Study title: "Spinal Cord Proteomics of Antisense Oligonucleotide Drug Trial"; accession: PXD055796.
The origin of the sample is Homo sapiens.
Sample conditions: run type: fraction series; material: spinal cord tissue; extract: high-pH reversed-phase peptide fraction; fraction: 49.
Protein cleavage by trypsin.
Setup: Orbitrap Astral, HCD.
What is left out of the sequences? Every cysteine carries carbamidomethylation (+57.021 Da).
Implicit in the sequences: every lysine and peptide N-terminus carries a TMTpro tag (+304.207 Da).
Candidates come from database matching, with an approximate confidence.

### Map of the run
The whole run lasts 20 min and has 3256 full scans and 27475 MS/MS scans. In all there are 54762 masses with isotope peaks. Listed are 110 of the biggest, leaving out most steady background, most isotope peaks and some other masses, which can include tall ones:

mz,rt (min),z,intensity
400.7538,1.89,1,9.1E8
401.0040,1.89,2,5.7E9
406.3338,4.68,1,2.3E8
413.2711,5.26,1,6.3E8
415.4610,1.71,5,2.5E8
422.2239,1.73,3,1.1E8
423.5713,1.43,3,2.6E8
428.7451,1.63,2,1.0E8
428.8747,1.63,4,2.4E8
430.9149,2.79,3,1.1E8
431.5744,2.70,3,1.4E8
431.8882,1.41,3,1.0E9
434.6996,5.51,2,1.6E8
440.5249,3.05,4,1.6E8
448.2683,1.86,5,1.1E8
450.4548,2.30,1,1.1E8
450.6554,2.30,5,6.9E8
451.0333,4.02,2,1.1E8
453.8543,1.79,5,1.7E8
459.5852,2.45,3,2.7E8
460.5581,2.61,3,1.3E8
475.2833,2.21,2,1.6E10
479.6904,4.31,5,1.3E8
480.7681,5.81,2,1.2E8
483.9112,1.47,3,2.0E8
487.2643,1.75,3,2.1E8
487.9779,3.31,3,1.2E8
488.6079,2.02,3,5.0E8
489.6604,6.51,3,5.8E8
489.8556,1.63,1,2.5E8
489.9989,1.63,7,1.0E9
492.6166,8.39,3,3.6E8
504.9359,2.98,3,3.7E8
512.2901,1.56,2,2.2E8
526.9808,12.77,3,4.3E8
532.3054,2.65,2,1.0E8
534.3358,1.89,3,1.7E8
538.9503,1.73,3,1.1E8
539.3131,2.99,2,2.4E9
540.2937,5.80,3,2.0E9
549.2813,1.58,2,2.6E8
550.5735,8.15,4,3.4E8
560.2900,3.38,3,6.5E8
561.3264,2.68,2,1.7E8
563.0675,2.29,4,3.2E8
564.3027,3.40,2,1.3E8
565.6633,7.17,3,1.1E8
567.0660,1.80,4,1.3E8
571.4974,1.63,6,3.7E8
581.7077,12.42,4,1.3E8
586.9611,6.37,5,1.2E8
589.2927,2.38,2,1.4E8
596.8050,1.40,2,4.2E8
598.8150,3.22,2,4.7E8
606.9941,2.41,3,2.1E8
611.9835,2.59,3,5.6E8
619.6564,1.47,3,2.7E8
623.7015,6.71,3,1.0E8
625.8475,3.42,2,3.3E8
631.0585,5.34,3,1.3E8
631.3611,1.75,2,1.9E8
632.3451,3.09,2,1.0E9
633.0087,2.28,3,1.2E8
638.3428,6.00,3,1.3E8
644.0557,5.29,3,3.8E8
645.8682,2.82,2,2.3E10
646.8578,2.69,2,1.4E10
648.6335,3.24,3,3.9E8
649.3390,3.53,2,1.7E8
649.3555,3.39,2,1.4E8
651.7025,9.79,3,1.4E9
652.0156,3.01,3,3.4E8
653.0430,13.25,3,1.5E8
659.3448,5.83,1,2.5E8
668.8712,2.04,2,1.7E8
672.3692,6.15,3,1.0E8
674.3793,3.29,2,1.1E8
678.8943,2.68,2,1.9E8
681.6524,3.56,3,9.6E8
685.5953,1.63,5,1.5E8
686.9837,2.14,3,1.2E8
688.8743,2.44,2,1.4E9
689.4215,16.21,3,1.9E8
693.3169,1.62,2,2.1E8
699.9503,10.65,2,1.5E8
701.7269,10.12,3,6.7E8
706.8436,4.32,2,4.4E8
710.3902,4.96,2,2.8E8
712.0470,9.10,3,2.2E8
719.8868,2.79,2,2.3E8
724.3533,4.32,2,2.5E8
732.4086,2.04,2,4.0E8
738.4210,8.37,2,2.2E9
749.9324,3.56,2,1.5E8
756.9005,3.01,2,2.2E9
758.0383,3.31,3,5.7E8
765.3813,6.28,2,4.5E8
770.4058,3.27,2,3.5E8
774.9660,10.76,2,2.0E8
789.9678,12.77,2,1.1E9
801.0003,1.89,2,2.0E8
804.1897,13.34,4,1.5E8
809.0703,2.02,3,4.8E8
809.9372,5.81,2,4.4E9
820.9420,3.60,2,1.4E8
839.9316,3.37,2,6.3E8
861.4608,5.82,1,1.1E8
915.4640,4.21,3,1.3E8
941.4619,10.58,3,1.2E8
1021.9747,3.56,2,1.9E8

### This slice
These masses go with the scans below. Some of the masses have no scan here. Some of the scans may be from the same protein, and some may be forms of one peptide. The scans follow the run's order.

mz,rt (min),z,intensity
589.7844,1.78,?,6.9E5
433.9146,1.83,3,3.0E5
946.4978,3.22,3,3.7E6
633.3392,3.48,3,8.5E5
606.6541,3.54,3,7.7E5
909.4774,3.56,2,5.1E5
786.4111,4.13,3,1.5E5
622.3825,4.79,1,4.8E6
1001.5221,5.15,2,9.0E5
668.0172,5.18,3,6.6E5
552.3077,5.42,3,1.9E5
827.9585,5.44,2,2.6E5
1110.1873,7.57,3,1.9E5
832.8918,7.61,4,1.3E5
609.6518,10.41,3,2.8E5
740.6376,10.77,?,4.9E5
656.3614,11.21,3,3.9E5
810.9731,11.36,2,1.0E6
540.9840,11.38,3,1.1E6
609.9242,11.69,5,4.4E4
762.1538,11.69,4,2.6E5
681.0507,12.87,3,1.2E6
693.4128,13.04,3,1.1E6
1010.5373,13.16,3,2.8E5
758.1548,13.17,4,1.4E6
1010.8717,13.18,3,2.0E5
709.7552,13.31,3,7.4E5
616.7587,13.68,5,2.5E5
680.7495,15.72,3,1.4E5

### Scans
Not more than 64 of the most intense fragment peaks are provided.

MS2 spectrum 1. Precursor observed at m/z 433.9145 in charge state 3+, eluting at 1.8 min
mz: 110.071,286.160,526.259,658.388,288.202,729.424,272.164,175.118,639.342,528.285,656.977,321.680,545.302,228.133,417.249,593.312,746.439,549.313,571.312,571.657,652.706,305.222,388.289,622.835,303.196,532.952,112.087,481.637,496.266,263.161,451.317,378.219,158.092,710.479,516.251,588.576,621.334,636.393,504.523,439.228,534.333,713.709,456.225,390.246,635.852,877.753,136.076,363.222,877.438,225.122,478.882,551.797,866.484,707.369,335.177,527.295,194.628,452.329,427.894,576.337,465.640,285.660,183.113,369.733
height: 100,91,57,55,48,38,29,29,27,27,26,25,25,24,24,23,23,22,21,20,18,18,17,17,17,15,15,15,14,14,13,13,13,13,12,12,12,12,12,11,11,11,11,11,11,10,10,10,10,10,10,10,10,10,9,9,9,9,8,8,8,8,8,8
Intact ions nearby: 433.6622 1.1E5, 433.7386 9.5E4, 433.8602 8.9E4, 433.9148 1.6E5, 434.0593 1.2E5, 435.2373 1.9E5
Ion assignments: 110.071 -> immonium H; 112.087 -> immonium R-NH3; 158.092 -> y1-NH3; 175.118 -> y1; 286.160 -> b2^2+; 288.202 -> y2; 321.680 -> b3^2+; 378.219 -> b4^2+; 417.249 -> y3; 527.295 -> y4-H2O; 545.302 -> y4; 571.312 -> b2; 658.388 -> y5; 729.424 -> y6; 866.484 -> y7
Rank 1: EHALQELR - 99%

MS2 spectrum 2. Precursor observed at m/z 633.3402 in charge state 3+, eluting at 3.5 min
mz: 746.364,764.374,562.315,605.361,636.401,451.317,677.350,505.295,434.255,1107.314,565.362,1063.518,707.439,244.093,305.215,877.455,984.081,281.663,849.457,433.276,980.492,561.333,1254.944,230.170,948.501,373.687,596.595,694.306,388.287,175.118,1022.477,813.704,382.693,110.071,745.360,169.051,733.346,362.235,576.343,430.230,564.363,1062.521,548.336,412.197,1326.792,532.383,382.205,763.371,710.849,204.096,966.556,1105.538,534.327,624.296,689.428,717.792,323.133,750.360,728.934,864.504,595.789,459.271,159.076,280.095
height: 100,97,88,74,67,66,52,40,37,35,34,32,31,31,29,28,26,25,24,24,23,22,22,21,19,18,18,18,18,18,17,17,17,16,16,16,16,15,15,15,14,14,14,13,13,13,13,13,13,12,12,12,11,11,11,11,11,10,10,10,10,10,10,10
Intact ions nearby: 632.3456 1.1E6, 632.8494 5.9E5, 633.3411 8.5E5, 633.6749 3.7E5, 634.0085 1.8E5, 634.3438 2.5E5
Ion assignments: 244.093 -> int. DQ; 305.215 -> intact tag; 362.235 -> b1; 433.276 -> b2; 451.317 -> y1; 534.327 -> a3; 548.336 -> y2-NH3; 562.315 -> b3; 565.362 -> y2; 636.401 -> y3; 677.350 -> b4; 689.428 -> y4-H2O; 707.439 -> y4; 746.364 -> b5-H2O; 764.374 -> b5; 849.457 -> a6; 877.455 -> b6; 948.501 -> b7; 1063.518 -> b8
Rank 1: GAEDSLADQAANK - 99%

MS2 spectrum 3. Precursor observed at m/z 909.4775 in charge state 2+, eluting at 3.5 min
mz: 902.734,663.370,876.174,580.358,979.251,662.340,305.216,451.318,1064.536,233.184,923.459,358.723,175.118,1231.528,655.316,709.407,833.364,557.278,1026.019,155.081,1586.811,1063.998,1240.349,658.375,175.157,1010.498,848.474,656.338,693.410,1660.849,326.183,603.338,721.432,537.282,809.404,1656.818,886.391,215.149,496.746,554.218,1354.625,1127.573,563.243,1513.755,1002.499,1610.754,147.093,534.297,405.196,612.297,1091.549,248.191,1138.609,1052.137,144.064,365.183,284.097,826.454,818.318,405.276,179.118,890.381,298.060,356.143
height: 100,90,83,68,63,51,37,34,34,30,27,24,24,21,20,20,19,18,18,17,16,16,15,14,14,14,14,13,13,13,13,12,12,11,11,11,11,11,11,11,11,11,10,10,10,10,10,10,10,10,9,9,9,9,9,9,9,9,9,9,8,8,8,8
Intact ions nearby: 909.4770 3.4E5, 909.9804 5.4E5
Ion assignments: 305.216 -> intact tag; 405.276 -> a1; 451.318 -> y1; 580.358 -> y2; 662.340 -> b3; 709.407 -> y3; 809.404 -> b4; 923.459 -> b5; 1010.498 -> b6; 1091.549 -> b7-H2O; 1138.609 -> y7-H2O
Rank 1: QNDFNSVEEK - 99%

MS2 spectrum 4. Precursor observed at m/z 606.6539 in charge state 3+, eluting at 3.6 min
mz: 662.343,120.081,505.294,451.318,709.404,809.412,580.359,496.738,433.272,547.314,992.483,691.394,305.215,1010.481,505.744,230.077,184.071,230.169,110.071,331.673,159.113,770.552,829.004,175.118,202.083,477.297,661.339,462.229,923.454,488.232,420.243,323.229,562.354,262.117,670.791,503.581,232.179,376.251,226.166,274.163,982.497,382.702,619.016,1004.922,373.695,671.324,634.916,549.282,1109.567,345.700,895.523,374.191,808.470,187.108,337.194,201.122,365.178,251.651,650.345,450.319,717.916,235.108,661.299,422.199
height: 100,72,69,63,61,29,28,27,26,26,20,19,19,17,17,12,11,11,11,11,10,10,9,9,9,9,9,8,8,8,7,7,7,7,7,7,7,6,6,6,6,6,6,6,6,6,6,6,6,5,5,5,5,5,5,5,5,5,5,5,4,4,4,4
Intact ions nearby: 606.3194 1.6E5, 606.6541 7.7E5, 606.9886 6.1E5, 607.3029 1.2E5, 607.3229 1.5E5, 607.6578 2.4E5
Same neutral mass as scan 3, at another charge and at about the same time. The peaks in common include that scan's b3, b4, b5, b6, y1, y2 and y3.
Ion assignments: 120.081 -> immonium F; 159.113 -> int. SV-CO; 184.071 -> int. NS-H2O; 187.108 -> int. SV; 202.083 -> int. NS; 226.166 -> y1^2+; 230.077 -> int. ND; 262.117 -> int. FN; 305.215 -> intact tag; 433.272 -> b1; 451.318 -> y1; 547.314 -> b2; 562.354 -> y2-H2O; 580.359 -> y2; 662.343 -> b3; 691.394 -> y3-H2O; 709.404 -> y3; 808.470 -> y4; 809.412 -> b4; 923.454 -> b5; 982.497 -> a6; 992.483 -> b6-H2O; 1010.481 -> b6; 1109.567 -> b7
Rank 1: QNDFNSVEEK - 99%

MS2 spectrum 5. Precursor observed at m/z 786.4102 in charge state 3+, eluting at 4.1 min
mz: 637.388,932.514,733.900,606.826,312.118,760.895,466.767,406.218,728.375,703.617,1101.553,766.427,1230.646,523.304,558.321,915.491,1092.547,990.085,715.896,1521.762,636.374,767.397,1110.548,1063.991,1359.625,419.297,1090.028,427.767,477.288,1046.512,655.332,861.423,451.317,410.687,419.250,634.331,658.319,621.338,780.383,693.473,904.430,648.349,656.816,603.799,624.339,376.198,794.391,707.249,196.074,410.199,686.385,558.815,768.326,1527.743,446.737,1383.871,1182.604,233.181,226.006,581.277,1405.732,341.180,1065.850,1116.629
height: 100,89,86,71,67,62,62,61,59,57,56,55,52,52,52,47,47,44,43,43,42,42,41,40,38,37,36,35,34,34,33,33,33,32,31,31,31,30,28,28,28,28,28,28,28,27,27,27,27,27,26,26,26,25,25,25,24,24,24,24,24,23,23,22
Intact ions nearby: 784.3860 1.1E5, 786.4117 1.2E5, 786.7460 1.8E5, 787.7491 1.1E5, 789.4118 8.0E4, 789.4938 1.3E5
Ion assignments: 451.317 -> y1; 466.767 -> b5^2+; 523.304 -> b6^2+; 558.815 -> b7^2+; 624.339 -> b8^2+; 637.388 -> y3; 656.816 -> y10^2+; 760.895 -> b11^2+; 766.427 -> y4; 915.491 -> b5-NH3; 932.514 -> b5; 1092.547 -> y8-H2O; 1110.548 -> y8; 1116.629 -> b7; 1230.646 -> b8-NH3; 1405.732 -> b10
Rank 1: RVEQDLAMGTDAEGEK - 99%

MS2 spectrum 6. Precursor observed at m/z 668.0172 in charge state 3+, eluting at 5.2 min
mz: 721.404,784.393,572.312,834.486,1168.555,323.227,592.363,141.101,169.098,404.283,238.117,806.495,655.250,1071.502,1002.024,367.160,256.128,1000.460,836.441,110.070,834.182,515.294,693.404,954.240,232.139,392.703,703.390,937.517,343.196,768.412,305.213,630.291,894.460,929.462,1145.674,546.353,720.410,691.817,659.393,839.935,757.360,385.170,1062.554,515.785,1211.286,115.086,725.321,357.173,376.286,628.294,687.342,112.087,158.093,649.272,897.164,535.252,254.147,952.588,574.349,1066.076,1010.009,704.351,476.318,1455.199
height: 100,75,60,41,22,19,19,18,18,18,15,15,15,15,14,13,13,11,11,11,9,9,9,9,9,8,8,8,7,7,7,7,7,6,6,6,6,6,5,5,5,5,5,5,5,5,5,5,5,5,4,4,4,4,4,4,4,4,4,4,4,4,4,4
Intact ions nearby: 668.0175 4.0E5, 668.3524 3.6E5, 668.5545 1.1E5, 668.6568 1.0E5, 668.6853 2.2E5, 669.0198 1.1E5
Ion assignments: 112.087 -> immonium R-NH3; 141.101 -> int. PA-CO; 158.093 -> y1-NH3; 169.098 -> int. PA; 232.139 -> y2; 238.117 -> int. PAS-H2O; 256.128 -> int. PAS; 305.213 -> intact tag; 367.160 -> int. PDGP; 376.286 -> a1; 385.170 -> int. PASE; 392.703 -> y8^2+; 404.283 -> b1; 515.294 -> y5; 572.312 -> y6; 574.349 -> b3-H2O; 592.363 -> b3; 687.342 -> y7; 693.404 -> a4; 703.390 -> b4-H2O; 721.404 -> b4; 784.393 -> y8; 806.495 -> a5; 834.486 -> b5; 1000.460 -> y10; 1071.502 -> y11; 1168.555 -> y12
Rank 1: VSTEIPASEPDGPSVGR - 99%

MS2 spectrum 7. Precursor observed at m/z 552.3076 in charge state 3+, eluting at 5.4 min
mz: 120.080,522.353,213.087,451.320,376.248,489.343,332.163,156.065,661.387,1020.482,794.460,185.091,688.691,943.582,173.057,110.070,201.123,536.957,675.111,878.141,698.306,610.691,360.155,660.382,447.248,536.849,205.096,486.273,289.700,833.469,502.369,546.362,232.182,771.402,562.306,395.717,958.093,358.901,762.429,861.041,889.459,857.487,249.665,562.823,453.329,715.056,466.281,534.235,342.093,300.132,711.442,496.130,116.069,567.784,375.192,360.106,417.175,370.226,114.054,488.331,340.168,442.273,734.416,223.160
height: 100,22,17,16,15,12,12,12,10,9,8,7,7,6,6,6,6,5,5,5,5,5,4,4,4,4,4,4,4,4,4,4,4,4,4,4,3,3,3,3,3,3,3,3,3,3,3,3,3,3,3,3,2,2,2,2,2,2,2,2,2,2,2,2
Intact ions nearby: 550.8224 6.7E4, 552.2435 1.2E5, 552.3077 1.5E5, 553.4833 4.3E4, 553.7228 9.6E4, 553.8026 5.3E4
Ion assignments: 342.093 -> int. DED-H2O; 360.106 -> int. DED; 376.248 -> b1; 451.320 -> y1; 489.343 -> b2; 522.353 -> y2; 546.362 -> b3; 661.387 -> b4; 1020.482 -> b7
Rank 1: ALGDEDDLAK - 99%

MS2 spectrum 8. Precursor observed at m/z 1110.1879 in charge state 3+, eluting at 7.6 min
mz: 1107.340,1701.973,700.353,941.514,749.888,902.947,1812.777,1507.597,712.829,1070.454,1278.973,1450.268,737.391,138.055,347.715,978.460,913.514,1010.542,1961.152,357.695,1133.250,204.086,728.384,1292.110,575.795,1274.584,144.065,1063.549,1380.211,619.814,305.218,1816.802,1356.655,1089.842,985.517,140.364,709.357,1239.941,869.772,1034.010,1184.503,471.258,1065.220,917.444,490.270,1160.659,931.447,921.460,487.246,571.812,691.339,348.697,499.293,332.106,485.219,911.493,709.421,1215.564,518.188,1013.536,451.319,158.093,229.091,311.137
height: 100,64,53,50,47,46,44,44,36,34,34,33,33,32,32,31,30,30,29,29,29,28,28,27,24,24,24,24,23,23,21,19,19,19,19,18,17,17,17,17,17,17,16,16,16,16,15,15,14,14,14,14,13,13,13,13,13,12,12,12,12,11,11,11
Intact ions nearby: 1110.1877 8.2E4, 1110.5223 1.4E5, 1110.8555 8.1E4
Ion assignments: nothing assigned
Rank 1: none found

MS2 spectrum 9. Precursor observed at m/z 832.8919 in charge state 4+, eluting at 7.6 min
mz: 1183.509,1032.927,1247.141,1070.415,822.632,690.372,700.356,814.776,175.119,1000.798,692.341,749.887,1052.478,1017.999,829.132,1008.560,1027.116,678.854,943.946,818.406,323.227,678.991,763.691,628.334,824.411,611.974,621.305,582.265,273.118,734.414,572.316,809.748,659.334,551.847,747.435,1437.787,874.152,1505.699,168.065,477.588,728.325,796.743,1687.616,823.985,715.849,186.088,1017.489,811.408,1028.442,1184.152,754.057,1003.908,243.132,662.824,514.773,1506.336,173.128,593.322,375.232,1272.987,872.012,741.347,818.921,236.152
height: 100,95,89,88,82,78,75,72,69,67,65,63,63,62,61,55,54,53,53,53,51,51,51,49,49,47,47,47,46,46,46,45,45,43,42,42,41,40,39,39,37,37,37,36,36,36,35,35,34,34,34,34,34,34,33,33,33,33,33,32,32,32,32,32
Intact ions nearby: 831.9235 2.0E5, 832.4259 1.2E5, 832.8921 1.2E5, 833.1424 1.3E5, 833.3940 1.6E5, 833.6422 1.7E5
Ion assignments: 175.119 -> y1; 375.232 -> y3; 593.322 -> b8^2+; 700.356 -> b10-H2O^2+; 741.347 -> y13^2+; 749.887 -> b11-H2O^2+; 943.946 -> b15-H2O^2+; 1070.415 -> y9; 1183.509 -> y10
Rank 1: GHTN(+0.98)QVSRMTVDESGQLISCSMDDTVR - 30%; alternatively GHTNQ(+0.98)VSRMTVDESGQLISCSMDDTVR - 5%

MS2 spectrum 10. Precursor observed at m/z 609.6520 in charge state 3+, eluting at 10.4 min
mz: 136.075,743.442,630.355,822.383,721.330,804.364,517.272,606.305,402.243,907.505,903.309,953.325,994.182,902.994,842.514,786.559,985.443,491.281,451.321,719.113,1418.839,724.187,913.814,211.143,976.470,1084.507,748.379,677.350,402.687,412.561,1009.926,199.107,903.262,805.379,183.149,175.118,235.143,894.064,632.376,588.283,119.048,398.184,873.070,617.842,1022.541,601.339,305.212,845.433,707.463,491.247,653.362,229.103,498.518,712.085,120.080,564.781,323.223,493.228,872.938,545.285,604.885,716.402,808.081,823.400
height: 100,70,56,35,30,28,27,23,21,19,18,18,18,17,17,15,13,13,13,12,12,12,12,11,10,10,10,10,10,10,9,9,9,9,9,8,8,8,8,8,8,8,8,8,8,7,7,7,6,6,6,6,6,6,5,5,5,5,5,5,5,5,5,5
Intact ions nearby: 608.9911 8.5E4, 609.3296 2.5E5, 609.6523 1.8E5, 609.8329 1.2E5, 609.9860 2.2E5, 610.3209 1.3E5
Ion assignments: 136.075 -> immonium Y; 175.118 -> y1; 305.212 -> intact tag; 402.243 -> y3; 491.281 -> b2; 517.272 -> y4; 606.305 -> b3; 630.355 -> y5; 721.330 -> b4; 743.442 -> y6; 804.364 -> b5-H2O; 822.383 -> b5; 842.514 -> y7; 985.443 -> b6; 1084.507 -> b7
Rank 1: ADDDTYVILDNLR - 99%
Another precursor seems to contribute: QEDAPMIEPLVPEETK [z=4] - 451.321 -> y1; 748.379 -> b4; 845.433 -> b5; 907.505 -> y5; 976.470 -> b6

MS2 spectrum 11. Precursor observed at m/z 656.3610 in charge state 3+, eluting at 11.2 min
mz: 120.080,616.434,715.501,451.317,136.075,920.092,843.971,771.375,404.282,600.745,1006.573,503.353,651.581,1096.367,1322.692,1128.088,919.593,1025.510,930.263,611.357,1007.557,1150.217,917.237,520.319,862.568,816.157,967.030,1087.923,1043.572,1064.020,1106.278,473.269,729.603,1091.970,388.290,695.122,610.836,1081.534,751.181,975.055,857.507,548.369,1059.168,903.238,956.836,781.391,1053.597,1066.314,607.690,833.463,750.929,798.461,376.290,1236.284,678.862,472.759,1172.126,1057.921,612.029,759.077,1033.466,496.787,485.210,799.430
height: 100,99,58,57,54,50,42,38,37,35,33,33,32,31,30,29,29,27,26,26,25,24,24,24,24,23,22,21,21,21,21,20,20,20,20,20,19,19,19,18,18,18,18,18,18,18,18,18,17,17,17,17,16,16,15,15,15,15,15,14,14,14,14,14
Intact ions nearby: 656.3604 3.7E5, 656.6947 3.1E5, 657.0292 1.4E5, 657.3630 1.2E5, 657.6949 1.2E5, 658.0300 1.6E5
Ion assignments: 120.080 -> immonium F; 136.075 -> immonium Y; 376.290 -> a1; 404.282 -> b1; 451.317 -> y1; 503.353 -> b2; 611.357 -> y2; 616.434 -> b3; 715.501 -> b4; 771.375 -> y3; 862.568 -> b5; 919.593 -> b6
Rank 1: VVLVFGYNCCK - 99%

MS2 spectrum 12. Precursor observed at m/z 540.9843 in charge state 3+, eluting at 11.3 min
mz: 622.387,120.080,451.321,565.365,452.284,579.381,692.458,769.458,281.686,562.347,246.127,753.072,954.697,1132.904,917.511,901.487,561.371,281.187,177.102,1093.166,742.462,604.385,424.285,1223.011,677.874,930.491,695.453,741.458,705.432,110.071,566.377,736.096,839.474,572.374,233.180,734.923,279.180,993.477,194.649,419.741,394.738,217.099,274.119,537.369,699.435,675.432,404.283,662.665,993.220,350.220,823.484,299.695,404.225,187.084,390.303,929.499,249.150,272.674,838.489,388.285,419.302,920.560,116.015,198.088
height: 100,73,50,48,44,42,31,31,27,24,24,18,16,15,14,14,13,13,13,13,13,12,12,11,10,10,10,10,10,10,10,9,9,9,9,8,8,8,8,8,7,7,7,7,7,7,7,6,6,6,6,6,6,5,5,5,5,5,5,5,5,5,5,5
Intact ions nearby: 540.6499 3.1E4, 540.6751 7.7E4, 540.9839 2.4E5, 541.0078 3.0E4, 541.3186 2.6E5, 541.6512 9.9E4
Ion assignments: 120.080 -> immonium F; 424.285 -> a1; 451.321 -> y1; 452.284 -> b1; 537.369 -> a2; 561.371 -> y2-H2O; 562.347 -> y2-NH3; 565.365 -> b2; 579.381 -> y2; 604.385 -> b3-H2O; 622.387 -> b3; 675.432 -> y3-NH3; 692.458 -> y3; 741.458 -> a4; 769.458 -> b4; 929.499 -> b5
Rank 1: FIGFCIQK - 99%

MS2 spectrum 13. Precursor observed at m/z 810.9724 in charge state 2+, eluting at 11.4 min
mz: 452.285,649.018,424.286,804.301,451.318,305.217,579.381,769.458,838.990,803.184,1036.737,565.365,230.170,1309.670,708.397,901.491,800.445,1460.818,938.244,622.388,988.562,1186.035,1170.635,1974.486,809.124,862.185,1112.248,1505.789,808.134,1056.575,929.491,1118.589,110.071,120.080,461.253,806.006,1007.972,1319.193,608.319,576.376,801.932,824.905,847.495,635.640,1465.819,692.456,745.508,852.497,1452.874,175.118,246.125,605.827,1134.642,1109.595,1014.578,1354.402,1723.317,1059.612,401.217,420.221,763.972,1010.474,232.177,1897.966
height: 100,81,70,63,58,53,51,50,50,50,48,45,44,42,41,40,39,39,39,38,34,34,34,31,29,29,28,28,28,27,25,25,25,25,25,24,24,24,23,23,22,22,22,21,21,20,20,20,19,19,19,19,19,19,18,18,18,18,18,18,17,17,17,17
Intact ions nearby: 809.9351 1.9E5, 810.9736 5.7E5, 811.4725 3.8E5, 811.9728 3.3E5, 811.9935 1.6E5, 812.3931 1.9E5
The same neutral mass as scan 12, in a different charge state and at about the same time. Shared peaks include that scan's b1, b2, b3, b4, b5, y1, y2 and y3.
Ion assignments: 120.080 -> immonium F; 305.217 -> intact tag; 424.286 -> a1; 451.318 -> y1; 452.285 -> b1; 565.365 -> b2; 579.381 -> y2; 622.388 -> b3; 692.456 -> y3; 769.458 -> b4; 852.497 -> y4; 901.491 -> a5; 929.491 -> b5; 1056.575 -> y6; 1170.635 -> b7
Rank 1: FIGFCIQK - 99%

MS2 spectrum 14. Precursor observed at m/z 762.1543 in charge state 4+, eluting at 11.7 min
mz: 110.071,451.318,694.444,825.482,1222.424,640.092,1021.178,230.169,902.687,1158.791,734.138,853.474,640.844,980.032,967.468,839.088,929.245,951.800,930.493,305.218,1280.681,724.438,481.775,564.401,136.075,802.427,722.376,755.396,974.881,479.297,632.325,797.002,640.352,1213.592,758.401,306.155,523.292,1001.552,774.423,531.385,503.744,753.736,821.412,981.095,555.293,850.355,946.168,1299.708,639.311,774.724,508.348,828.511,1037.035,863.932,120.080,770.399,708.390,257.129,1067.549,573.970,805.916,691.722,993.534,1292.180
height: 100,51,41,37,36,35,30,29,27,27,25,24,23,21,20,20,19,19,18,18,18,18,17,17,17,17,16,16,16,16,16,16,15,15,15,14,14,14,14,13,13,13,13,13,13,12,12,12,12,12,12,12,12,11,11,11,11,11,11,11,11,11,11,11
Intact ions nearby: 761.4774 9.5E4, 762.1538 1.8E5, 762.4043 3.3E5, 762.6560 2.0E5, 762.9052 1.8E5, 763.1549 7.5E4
Ion assignments: 110.071 -> immonium H; 120.080 -> immonium F; 136.075 -> immonium Y; 306.155 -> int. PAH; 451.318 -> y1; 481.775 -> b5^2+; 531.385 -> b2; 555.293 -> b6^2+; 564.401 -> y2; 632.325 -> b13^3+; 640.352 -> b8^2+; 640.844 -> y8-H2O^2+; 694.444 -> b3; 724.438 -> y3; 770.399 -> b10^2+; 774.724 -> b17^3+; 802.427 -> y11^2+; 805.916 -> b11^2+; 825.482 -> b4; 839.088 -> y18^3+; 853.474 -> y4; 1280.681 -> y8-H2O
Rank 1: LLYMHM(+15.99)LGYPAHFGQLECLK - 99%

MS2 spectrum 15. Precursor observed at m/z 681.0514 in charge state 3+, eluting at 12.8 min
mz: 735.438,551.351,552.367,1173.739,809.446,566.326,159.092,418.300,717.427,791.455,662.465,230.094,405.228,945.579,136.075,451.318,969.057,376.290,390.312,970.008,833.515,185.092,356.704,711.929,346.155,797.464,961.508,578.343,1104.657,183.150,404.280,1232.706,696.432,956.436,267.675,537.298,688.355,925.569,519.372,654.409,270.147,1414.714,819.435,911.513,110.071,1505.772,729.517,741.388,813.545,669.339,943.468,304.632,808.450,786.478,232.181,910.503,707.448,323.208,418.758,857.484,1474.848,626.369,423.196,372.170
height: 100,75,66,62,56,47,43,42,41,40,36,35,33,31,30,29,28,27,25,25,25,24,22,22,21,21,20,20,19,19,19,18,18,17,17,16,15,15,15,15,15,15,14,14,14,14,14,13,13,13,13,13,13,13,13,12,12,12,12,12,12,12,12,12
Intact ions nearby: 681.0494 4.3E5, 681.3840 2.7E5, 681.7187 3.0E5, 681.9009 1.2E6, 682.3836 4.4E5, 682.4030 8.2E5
Ion assignments: 159.092 -> immonium W; 185.092 -> int. PS; 356.704 -> y3^2+; 376.290 -> a1; 404.280 -> b1; 405.228 -> y4^2+; 451.318 -> y1; 551.351 -> b2; 552.367 -> y2; 717.427 -> b4-H2O; 735.438 -> b4; 791.455 -> y4-H2O; 809.446 -> y4; 819.435 -> y11^2+; 910.503 -> y5; 911.513 -> y5 M+1; 945.579 -> b6; 1232.706 -> b8
Rank 1: VFPSPLWTPCTK - 99%

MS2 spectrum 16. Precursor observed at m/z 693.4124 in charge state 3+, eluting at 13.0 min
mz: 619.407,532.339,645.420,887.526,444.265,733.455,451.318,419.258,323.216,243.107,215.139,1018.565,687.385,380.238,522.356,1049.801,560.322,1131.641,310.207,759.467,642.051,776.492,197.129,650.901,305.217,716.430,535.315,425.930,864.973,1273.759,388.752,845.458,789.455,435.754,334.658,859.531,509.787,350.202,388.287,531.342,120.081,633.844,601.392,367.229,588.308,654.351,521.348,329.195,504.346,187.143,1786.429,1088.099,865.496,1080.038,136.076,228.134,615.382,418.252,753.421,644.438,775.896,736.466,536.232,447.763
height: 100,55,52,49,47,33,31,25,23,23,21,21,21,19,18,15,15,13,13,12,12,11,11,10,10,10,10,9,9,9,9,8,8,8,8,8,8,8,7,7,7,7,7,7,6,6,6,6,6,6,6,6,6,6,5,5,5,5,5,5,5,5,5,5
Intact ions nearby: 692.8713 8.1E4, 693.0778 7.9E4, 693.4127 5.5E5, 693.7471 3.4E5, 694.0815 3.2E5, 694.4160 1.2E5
Ion assignments: 187.143 -> int. LT-CO; 197.129 -> int. LT-H2O; 215.139 -> int. LT; 228.134 -> int. IN; 243.107 -> int. NQ; 310.207 -> y3^2+; 367.229 -> y4^2+; 419.258 -> b1; 451.318 -> y1; 504.346 -> a2; 522.356 -> y2; 532.339 -> b2; 619.407 -> y3; 645.420 -> b3; 716.430 -> y4-NH3; 733.455 -> y4; 759.467 -> b4; 859.531 -> a5; 887.526 -> b5; 1018.565 -> b6; 1131.641 -> b7
Rank 1: NLINQMLTINPAK - 99%

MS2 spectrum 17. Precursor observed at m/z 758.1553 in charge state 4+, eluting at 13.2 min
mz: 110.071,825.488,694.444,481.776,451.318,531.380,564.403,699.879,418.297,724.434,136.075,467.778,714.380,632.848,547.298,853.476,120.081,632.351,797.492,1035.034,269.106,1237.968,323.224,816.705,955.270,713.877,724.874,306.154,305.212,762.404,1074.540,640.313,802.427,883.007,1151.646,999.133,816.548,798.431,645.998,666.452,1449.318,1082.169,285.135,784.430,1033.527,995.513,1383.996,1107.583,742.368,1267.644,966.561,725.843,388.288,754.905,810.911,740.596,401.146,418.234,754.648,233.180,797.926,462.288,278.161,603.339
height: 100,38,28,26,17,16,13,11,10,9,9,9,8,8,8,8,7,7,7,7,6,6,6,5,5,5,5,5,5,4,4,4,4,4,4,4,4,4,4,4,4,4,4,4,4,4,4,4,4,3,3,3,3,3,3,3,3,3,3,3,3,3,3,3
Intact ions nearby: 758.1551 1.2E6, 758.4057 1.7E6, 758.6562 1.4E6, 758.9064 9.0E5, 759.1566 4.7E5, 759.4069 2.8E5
Relative to scan 14, this peptide measures about 16.00 Da lighter. Shared peaks include that scan's b3, b4, b5^2+, y1, y2, y3, y4 and y11^2+. Moved by the same mass, divided by the ion's charge: that scan's b6^2+ to 547.298, b8^2+ to 632.351, b10^2+ to 762.404, b11^2+ to 797.926.
Ion assignments: 110.071 -> immonium H; 120.081 -> immonium F; 136.075 -> immonium Y; 269.106 -> int. MH; 285.135 -> int. HF; 305.212 -> intact tag; 306.154 -> int. PAH; 418.234 -> y4-H2O^2+; 418.297 -> b1; 451.318 -> y1; 481.776 -> b5^2+; 531.380 -> b2; 547.298 -> b6^2+; 564.403 -> y2; 632.351 -> b8^2+; 632.848 -> b8^2+ M+1; 645.998 -> b14^3+; 666.452 -> a3; 694.444 -> b3; 713.877 -> b9^2+; 714.380 -> b9^2+ M+1; 724.434 -> y3; 762.404 -> b10^2+; 797.492 -> a4; 797.926 -> b11^2+; 798.431 -> b11^2+ M+1; 802.427 -> y11^2+; 825.488 -> b4; 853.476 -> y4; 966.561 -> y5; 1151.646 -> y7
Rank 1: LLYMHMLGYPAHFGQLECLK - 99%

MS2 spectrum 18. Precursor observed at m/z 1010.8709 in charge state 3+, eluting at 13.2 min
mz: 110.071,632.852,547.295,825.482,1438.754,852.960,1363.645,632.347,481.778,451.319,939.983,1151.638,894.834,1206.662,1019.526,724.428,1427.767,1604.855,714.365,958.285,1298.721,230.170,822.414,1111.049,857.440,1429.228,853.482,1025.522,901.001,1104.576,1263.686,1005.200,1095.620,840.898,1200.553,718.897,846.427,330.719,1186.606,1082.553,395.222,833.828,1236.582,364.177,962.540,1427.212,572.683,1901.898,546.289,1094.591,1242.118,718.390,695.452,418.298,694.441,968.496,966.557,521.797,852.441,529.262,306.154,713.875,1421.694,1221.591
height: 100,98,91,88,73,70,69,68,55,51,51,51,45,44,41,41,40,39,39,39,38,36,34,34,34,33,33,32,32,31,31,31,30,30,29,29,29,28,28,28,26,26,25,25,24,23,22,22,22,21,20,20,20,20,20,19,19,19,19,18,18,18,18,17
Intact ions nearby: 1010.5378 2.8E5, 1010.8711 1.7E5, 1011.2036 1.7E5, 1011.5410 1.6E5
Ion assignments: 110.071 -> immonium H; 306.154 -> int. PAH; 418.298 -> b1; 451.319 -> y1; 481.778 -> b5^2+; 547.295 -> b6^2+; 632.347 -> b8^2+; 632.852 -> b8^2+ M+1; 694.441 -> b3; 713.875 -> b9^2+; 718.390 -> y9^2+; 718.897 -> y9^2+ M+1; 724.428 -> y3; 825.482 -> b4; 853.482 -> y4; 857.440 -> b12-H2O^2+; 939.983 -> b13^2+; 962.540 -> b5; 966.557 -> y5; 968.496 -> b14^2+; 1025.522 -> y15-H2O^2+; 1151.638 -> y7; 1206.662 -> b7; 1263.686 -> b8; 1298.721 -> y8
Rank 1: LLYMHMLGYPAHFGQLECLK isolated at M+1 - 99%

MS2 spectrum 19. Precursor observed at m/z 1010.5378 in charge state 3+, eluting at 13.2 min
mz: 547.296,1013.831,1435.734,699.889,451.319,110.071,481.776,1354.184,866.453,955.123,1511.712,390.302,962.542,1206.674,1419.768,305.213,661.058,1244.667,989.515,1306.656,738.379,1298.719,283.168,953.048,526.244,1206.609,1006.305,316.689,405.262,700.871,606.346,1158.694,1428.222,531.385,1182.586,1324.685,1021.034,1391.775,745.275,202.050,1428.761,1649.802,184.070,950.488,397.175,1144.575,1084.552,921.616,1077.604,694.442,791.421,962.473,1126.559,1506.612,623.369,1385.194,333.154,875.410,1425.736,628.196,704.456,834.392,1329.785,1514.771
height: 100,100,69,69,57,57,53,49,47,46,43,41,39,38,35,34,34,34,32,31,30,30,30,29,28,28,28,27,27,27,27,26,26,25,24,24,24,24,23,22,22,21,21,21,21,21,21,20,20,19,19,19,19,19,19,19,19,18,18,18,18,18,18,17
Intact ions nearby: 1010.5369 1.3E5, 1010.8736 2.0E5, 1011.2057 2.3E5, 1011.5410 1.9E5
The same neutral mass as scan 17, at another charge and at about the same time. The peaks in common include that scan's b2, b3, b5^2+, b6^2+ and y1.
Ion assignments: 110.071 -> immonium H; 305.213 -> intact tag; 333.154 -> int. FGQ; 390.302 -> a1; 451.319 -> y1; 481.776 -> b5^2+; 531.385 -> b2; 547.296 -> b6^2+; 694.442 -> b3; 866.453 -> b12^2+; 962.542 -> b5; 1077.604 -> y6-NH3; 1144.575 -> b17-H2O^2+; 1206.674 -> b7; 1298.719 -> y8; 1306.656 -> y19^2+
Rank 1: LLYMHMLGYPAHFGQLECLK - 90%

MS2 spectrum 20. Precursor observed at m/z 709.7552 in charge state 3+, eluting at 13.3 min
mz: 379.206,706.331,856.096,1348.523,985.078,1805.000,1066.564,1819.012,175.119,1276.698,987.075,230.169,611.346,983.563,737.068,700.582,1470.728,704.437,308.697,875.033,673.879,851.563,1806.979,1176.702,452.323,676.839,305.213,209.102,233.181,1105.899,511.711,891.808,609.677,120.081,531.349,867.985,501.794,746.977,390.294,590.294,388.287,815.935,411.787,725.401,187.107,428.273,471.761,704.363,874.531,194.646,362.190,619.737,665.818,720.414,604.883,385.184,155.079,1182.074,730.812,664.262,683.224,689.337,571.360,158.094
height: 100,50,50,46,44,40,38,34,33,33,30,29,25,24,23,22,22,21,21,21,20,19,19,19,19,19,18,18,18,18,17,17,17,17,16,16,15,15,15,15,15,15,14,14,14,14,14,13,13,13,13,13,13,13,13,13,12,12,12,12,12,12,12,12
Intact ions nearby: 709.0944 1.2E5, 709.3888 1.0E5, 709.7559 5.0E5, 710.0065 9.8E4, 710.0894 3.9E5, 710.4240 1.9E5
Ion assignments: 120.081 -> immonium F; 158.094 -> y1-NH3; 175.119 -> y1; 305.213 -> intact tag; 379.206 -> y3; 531.349 -> b4^2+; 590.294 -> y5-NH3; 604.883 -> b5^2+; 704.437 -> b7^2+; 720.414 -> y6; 851.563 -> b2; 875.033 -> b10^2+; 1066.564 -> y9; 1276.698 -> y11
Rank 1: NKPLFQALIDGFR - 99%

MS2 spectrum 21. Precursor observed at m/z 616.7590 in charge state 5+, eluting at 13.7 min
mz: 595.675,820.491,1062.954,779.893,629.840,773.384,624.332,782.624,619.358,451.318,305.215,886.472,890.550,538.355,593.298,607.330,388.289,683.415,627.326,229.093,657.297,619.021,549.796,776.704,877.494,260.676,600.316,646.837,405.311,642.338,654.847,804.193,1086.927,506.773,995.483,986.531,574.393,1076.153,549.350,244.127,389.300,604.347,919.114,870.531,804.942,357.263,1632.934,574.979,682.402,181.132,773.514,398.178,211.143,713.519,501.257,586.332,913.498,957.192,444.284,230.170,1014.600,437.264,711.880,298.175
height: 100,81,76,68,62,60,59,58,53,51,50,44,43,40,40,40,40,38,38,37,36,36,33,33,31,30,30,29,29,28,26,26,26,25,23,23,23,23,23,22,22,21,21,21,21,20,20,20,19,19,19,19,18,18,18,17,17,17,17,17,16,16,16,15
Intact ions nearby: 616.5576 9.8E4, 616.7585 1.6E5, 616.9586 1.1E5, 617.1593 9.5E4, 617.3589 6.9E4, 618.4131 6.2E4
Ion assignments: 260.676 -> y2-H2O^2+; 298.175 -> int. PIS; 305.215 -> intact tag; 451.318 -> y1; 538.355 -> y2; 604.347 -> y9^2+; 624.332 -> b3-H2O; 642.338 -> b3; 682.402 -> y4; 773.384 -> b4; 773.514 -> int. NLLK; 820.491 -> y10^2+; 886.472 -> b5
Rank 1: SYSMIVNNLLKPISVEGSSK isolated at M+1 - 90%

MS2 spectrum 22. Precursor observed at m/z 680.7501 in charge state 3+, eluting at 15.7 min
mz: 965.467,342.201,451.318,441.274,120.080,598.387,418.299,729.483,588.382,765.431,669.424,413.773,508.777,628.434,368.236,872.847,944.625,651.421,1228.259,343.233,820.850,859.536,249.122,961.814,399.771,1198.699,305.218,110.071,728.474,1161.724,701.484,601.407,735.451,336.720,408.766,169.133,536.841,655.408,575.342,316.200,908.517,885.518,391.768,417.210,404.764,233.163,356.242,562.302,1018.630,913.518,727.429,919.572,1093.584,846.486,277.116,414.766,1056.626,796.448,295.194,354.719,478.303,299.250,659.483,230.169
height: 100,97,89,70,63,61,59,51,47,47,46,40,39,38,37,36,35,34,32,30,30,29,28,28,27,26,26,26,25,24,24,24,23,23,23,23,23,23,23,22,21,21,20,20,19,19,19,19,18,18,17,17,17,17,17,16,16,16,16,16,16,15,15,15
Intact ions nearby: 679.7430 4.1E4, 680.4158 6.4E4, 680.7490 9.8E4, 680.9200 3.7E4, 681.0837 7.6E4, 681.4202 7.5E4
Ion assignments: 120.080 -> immonium F; 418.299 -> b1; 451.318 -> y1; 598.387 -> y2; 628.434 -> b3; 669.424 -> y3; 701.484 -> a4; 729.483 -> b4
Rank 1: LPLTPVFEGLAFK - 85%

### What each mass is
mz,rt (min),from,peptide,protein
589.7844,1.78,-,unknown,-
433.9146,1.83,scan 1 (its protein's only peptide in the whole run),EHALQELR,HSPA12B (rests on one peptide)
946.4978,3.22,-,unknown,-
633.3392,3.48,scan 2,GAEDSLADQAANK,SAA2
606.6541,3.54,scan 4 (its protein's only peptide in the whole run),QNDFNSVEEK,C7 (rests on one peptide)
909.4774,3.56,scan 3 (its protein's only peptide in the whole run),QNDFNSVEEK,C7 (rests on one peptide)
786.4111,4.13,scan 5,RVEQDLAMGTDAEGEK,STXBP1
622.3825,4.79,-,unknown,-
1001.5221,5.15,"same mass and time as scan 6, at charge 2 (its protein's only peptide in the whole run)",VSTEIPASEPDGPSVGR,MAPT (rests on one peptide)
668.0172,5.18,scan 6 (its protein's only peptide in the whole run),VSTEIPASEPDGPSVGR,MAPT (rests on one peptide)
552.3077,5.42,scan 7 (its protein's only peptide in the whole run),ALGDEDDLAK,MTMR12 (rests on one peptide)
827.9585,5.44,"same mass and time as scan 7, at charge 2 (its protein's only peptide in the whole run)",ALGDEDDLAK,MTMR12 (rests on one peptide)
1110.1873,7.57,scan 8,unknown,-
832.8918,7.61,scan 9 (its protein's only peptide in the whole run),GHTN(+0.98)QVSRMTVDESGQLISCSMDDTVR (only a guess),"WDR1, if the peptide is right (rests on one peptide)"
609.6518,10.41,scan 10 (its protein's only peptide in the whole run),ADDDTYVILDNLR,C1GALT1 (rests on one peptide)
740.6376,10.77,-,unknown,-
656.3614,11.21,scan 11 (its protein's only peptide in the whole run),VVLVFGYNCCK,FBXO22 (rests on one peptide)
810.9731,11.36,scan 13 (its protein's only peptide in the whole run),FIGFCIQK,UAP1 (rests on one peptide)
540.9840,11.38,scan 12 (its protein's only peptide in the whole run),FIGFCIQK,UAP1 (rests on one peptide)
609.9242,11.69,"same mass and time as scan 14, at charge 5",LLYMHM(+15.99)LGYPAHFGQLECLK,AP1G1
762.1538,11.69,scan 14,LLYMHM(+15.99)LGYPAHFGQLECLK,AP1G1
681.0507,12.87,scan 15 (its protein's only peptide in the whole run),VFPSPLWTPCTK,PNOC (rests on one peptide)
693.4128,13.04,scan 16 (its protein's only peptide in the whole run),NLINQMLTINPAK,CAMK2G (or a close relative) (rests on one peptide)
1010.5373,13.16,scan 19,LLYMHMLGYPAHFGQLECLK,AP1G1
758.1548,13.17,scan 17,LLYMHMLGYPAHFGQLECLK,AP1G1
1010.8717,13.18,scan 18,LLYMHMLGYPAHFGQLECLK isolated at M+1,AP1G1
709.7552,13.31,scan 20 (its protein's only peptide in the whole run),NKPLFQALIDGFR,CBL (rests on one peptide)
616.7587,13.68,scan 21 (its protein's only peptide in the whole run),SYSMIVNNLLKPISVEGSSK isolated at M+1,CACYBP (rests on one peptide)
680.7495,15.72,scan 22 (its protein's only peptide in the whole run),LPLTPVFEGLAFK,NUP160 (rests on one peptide)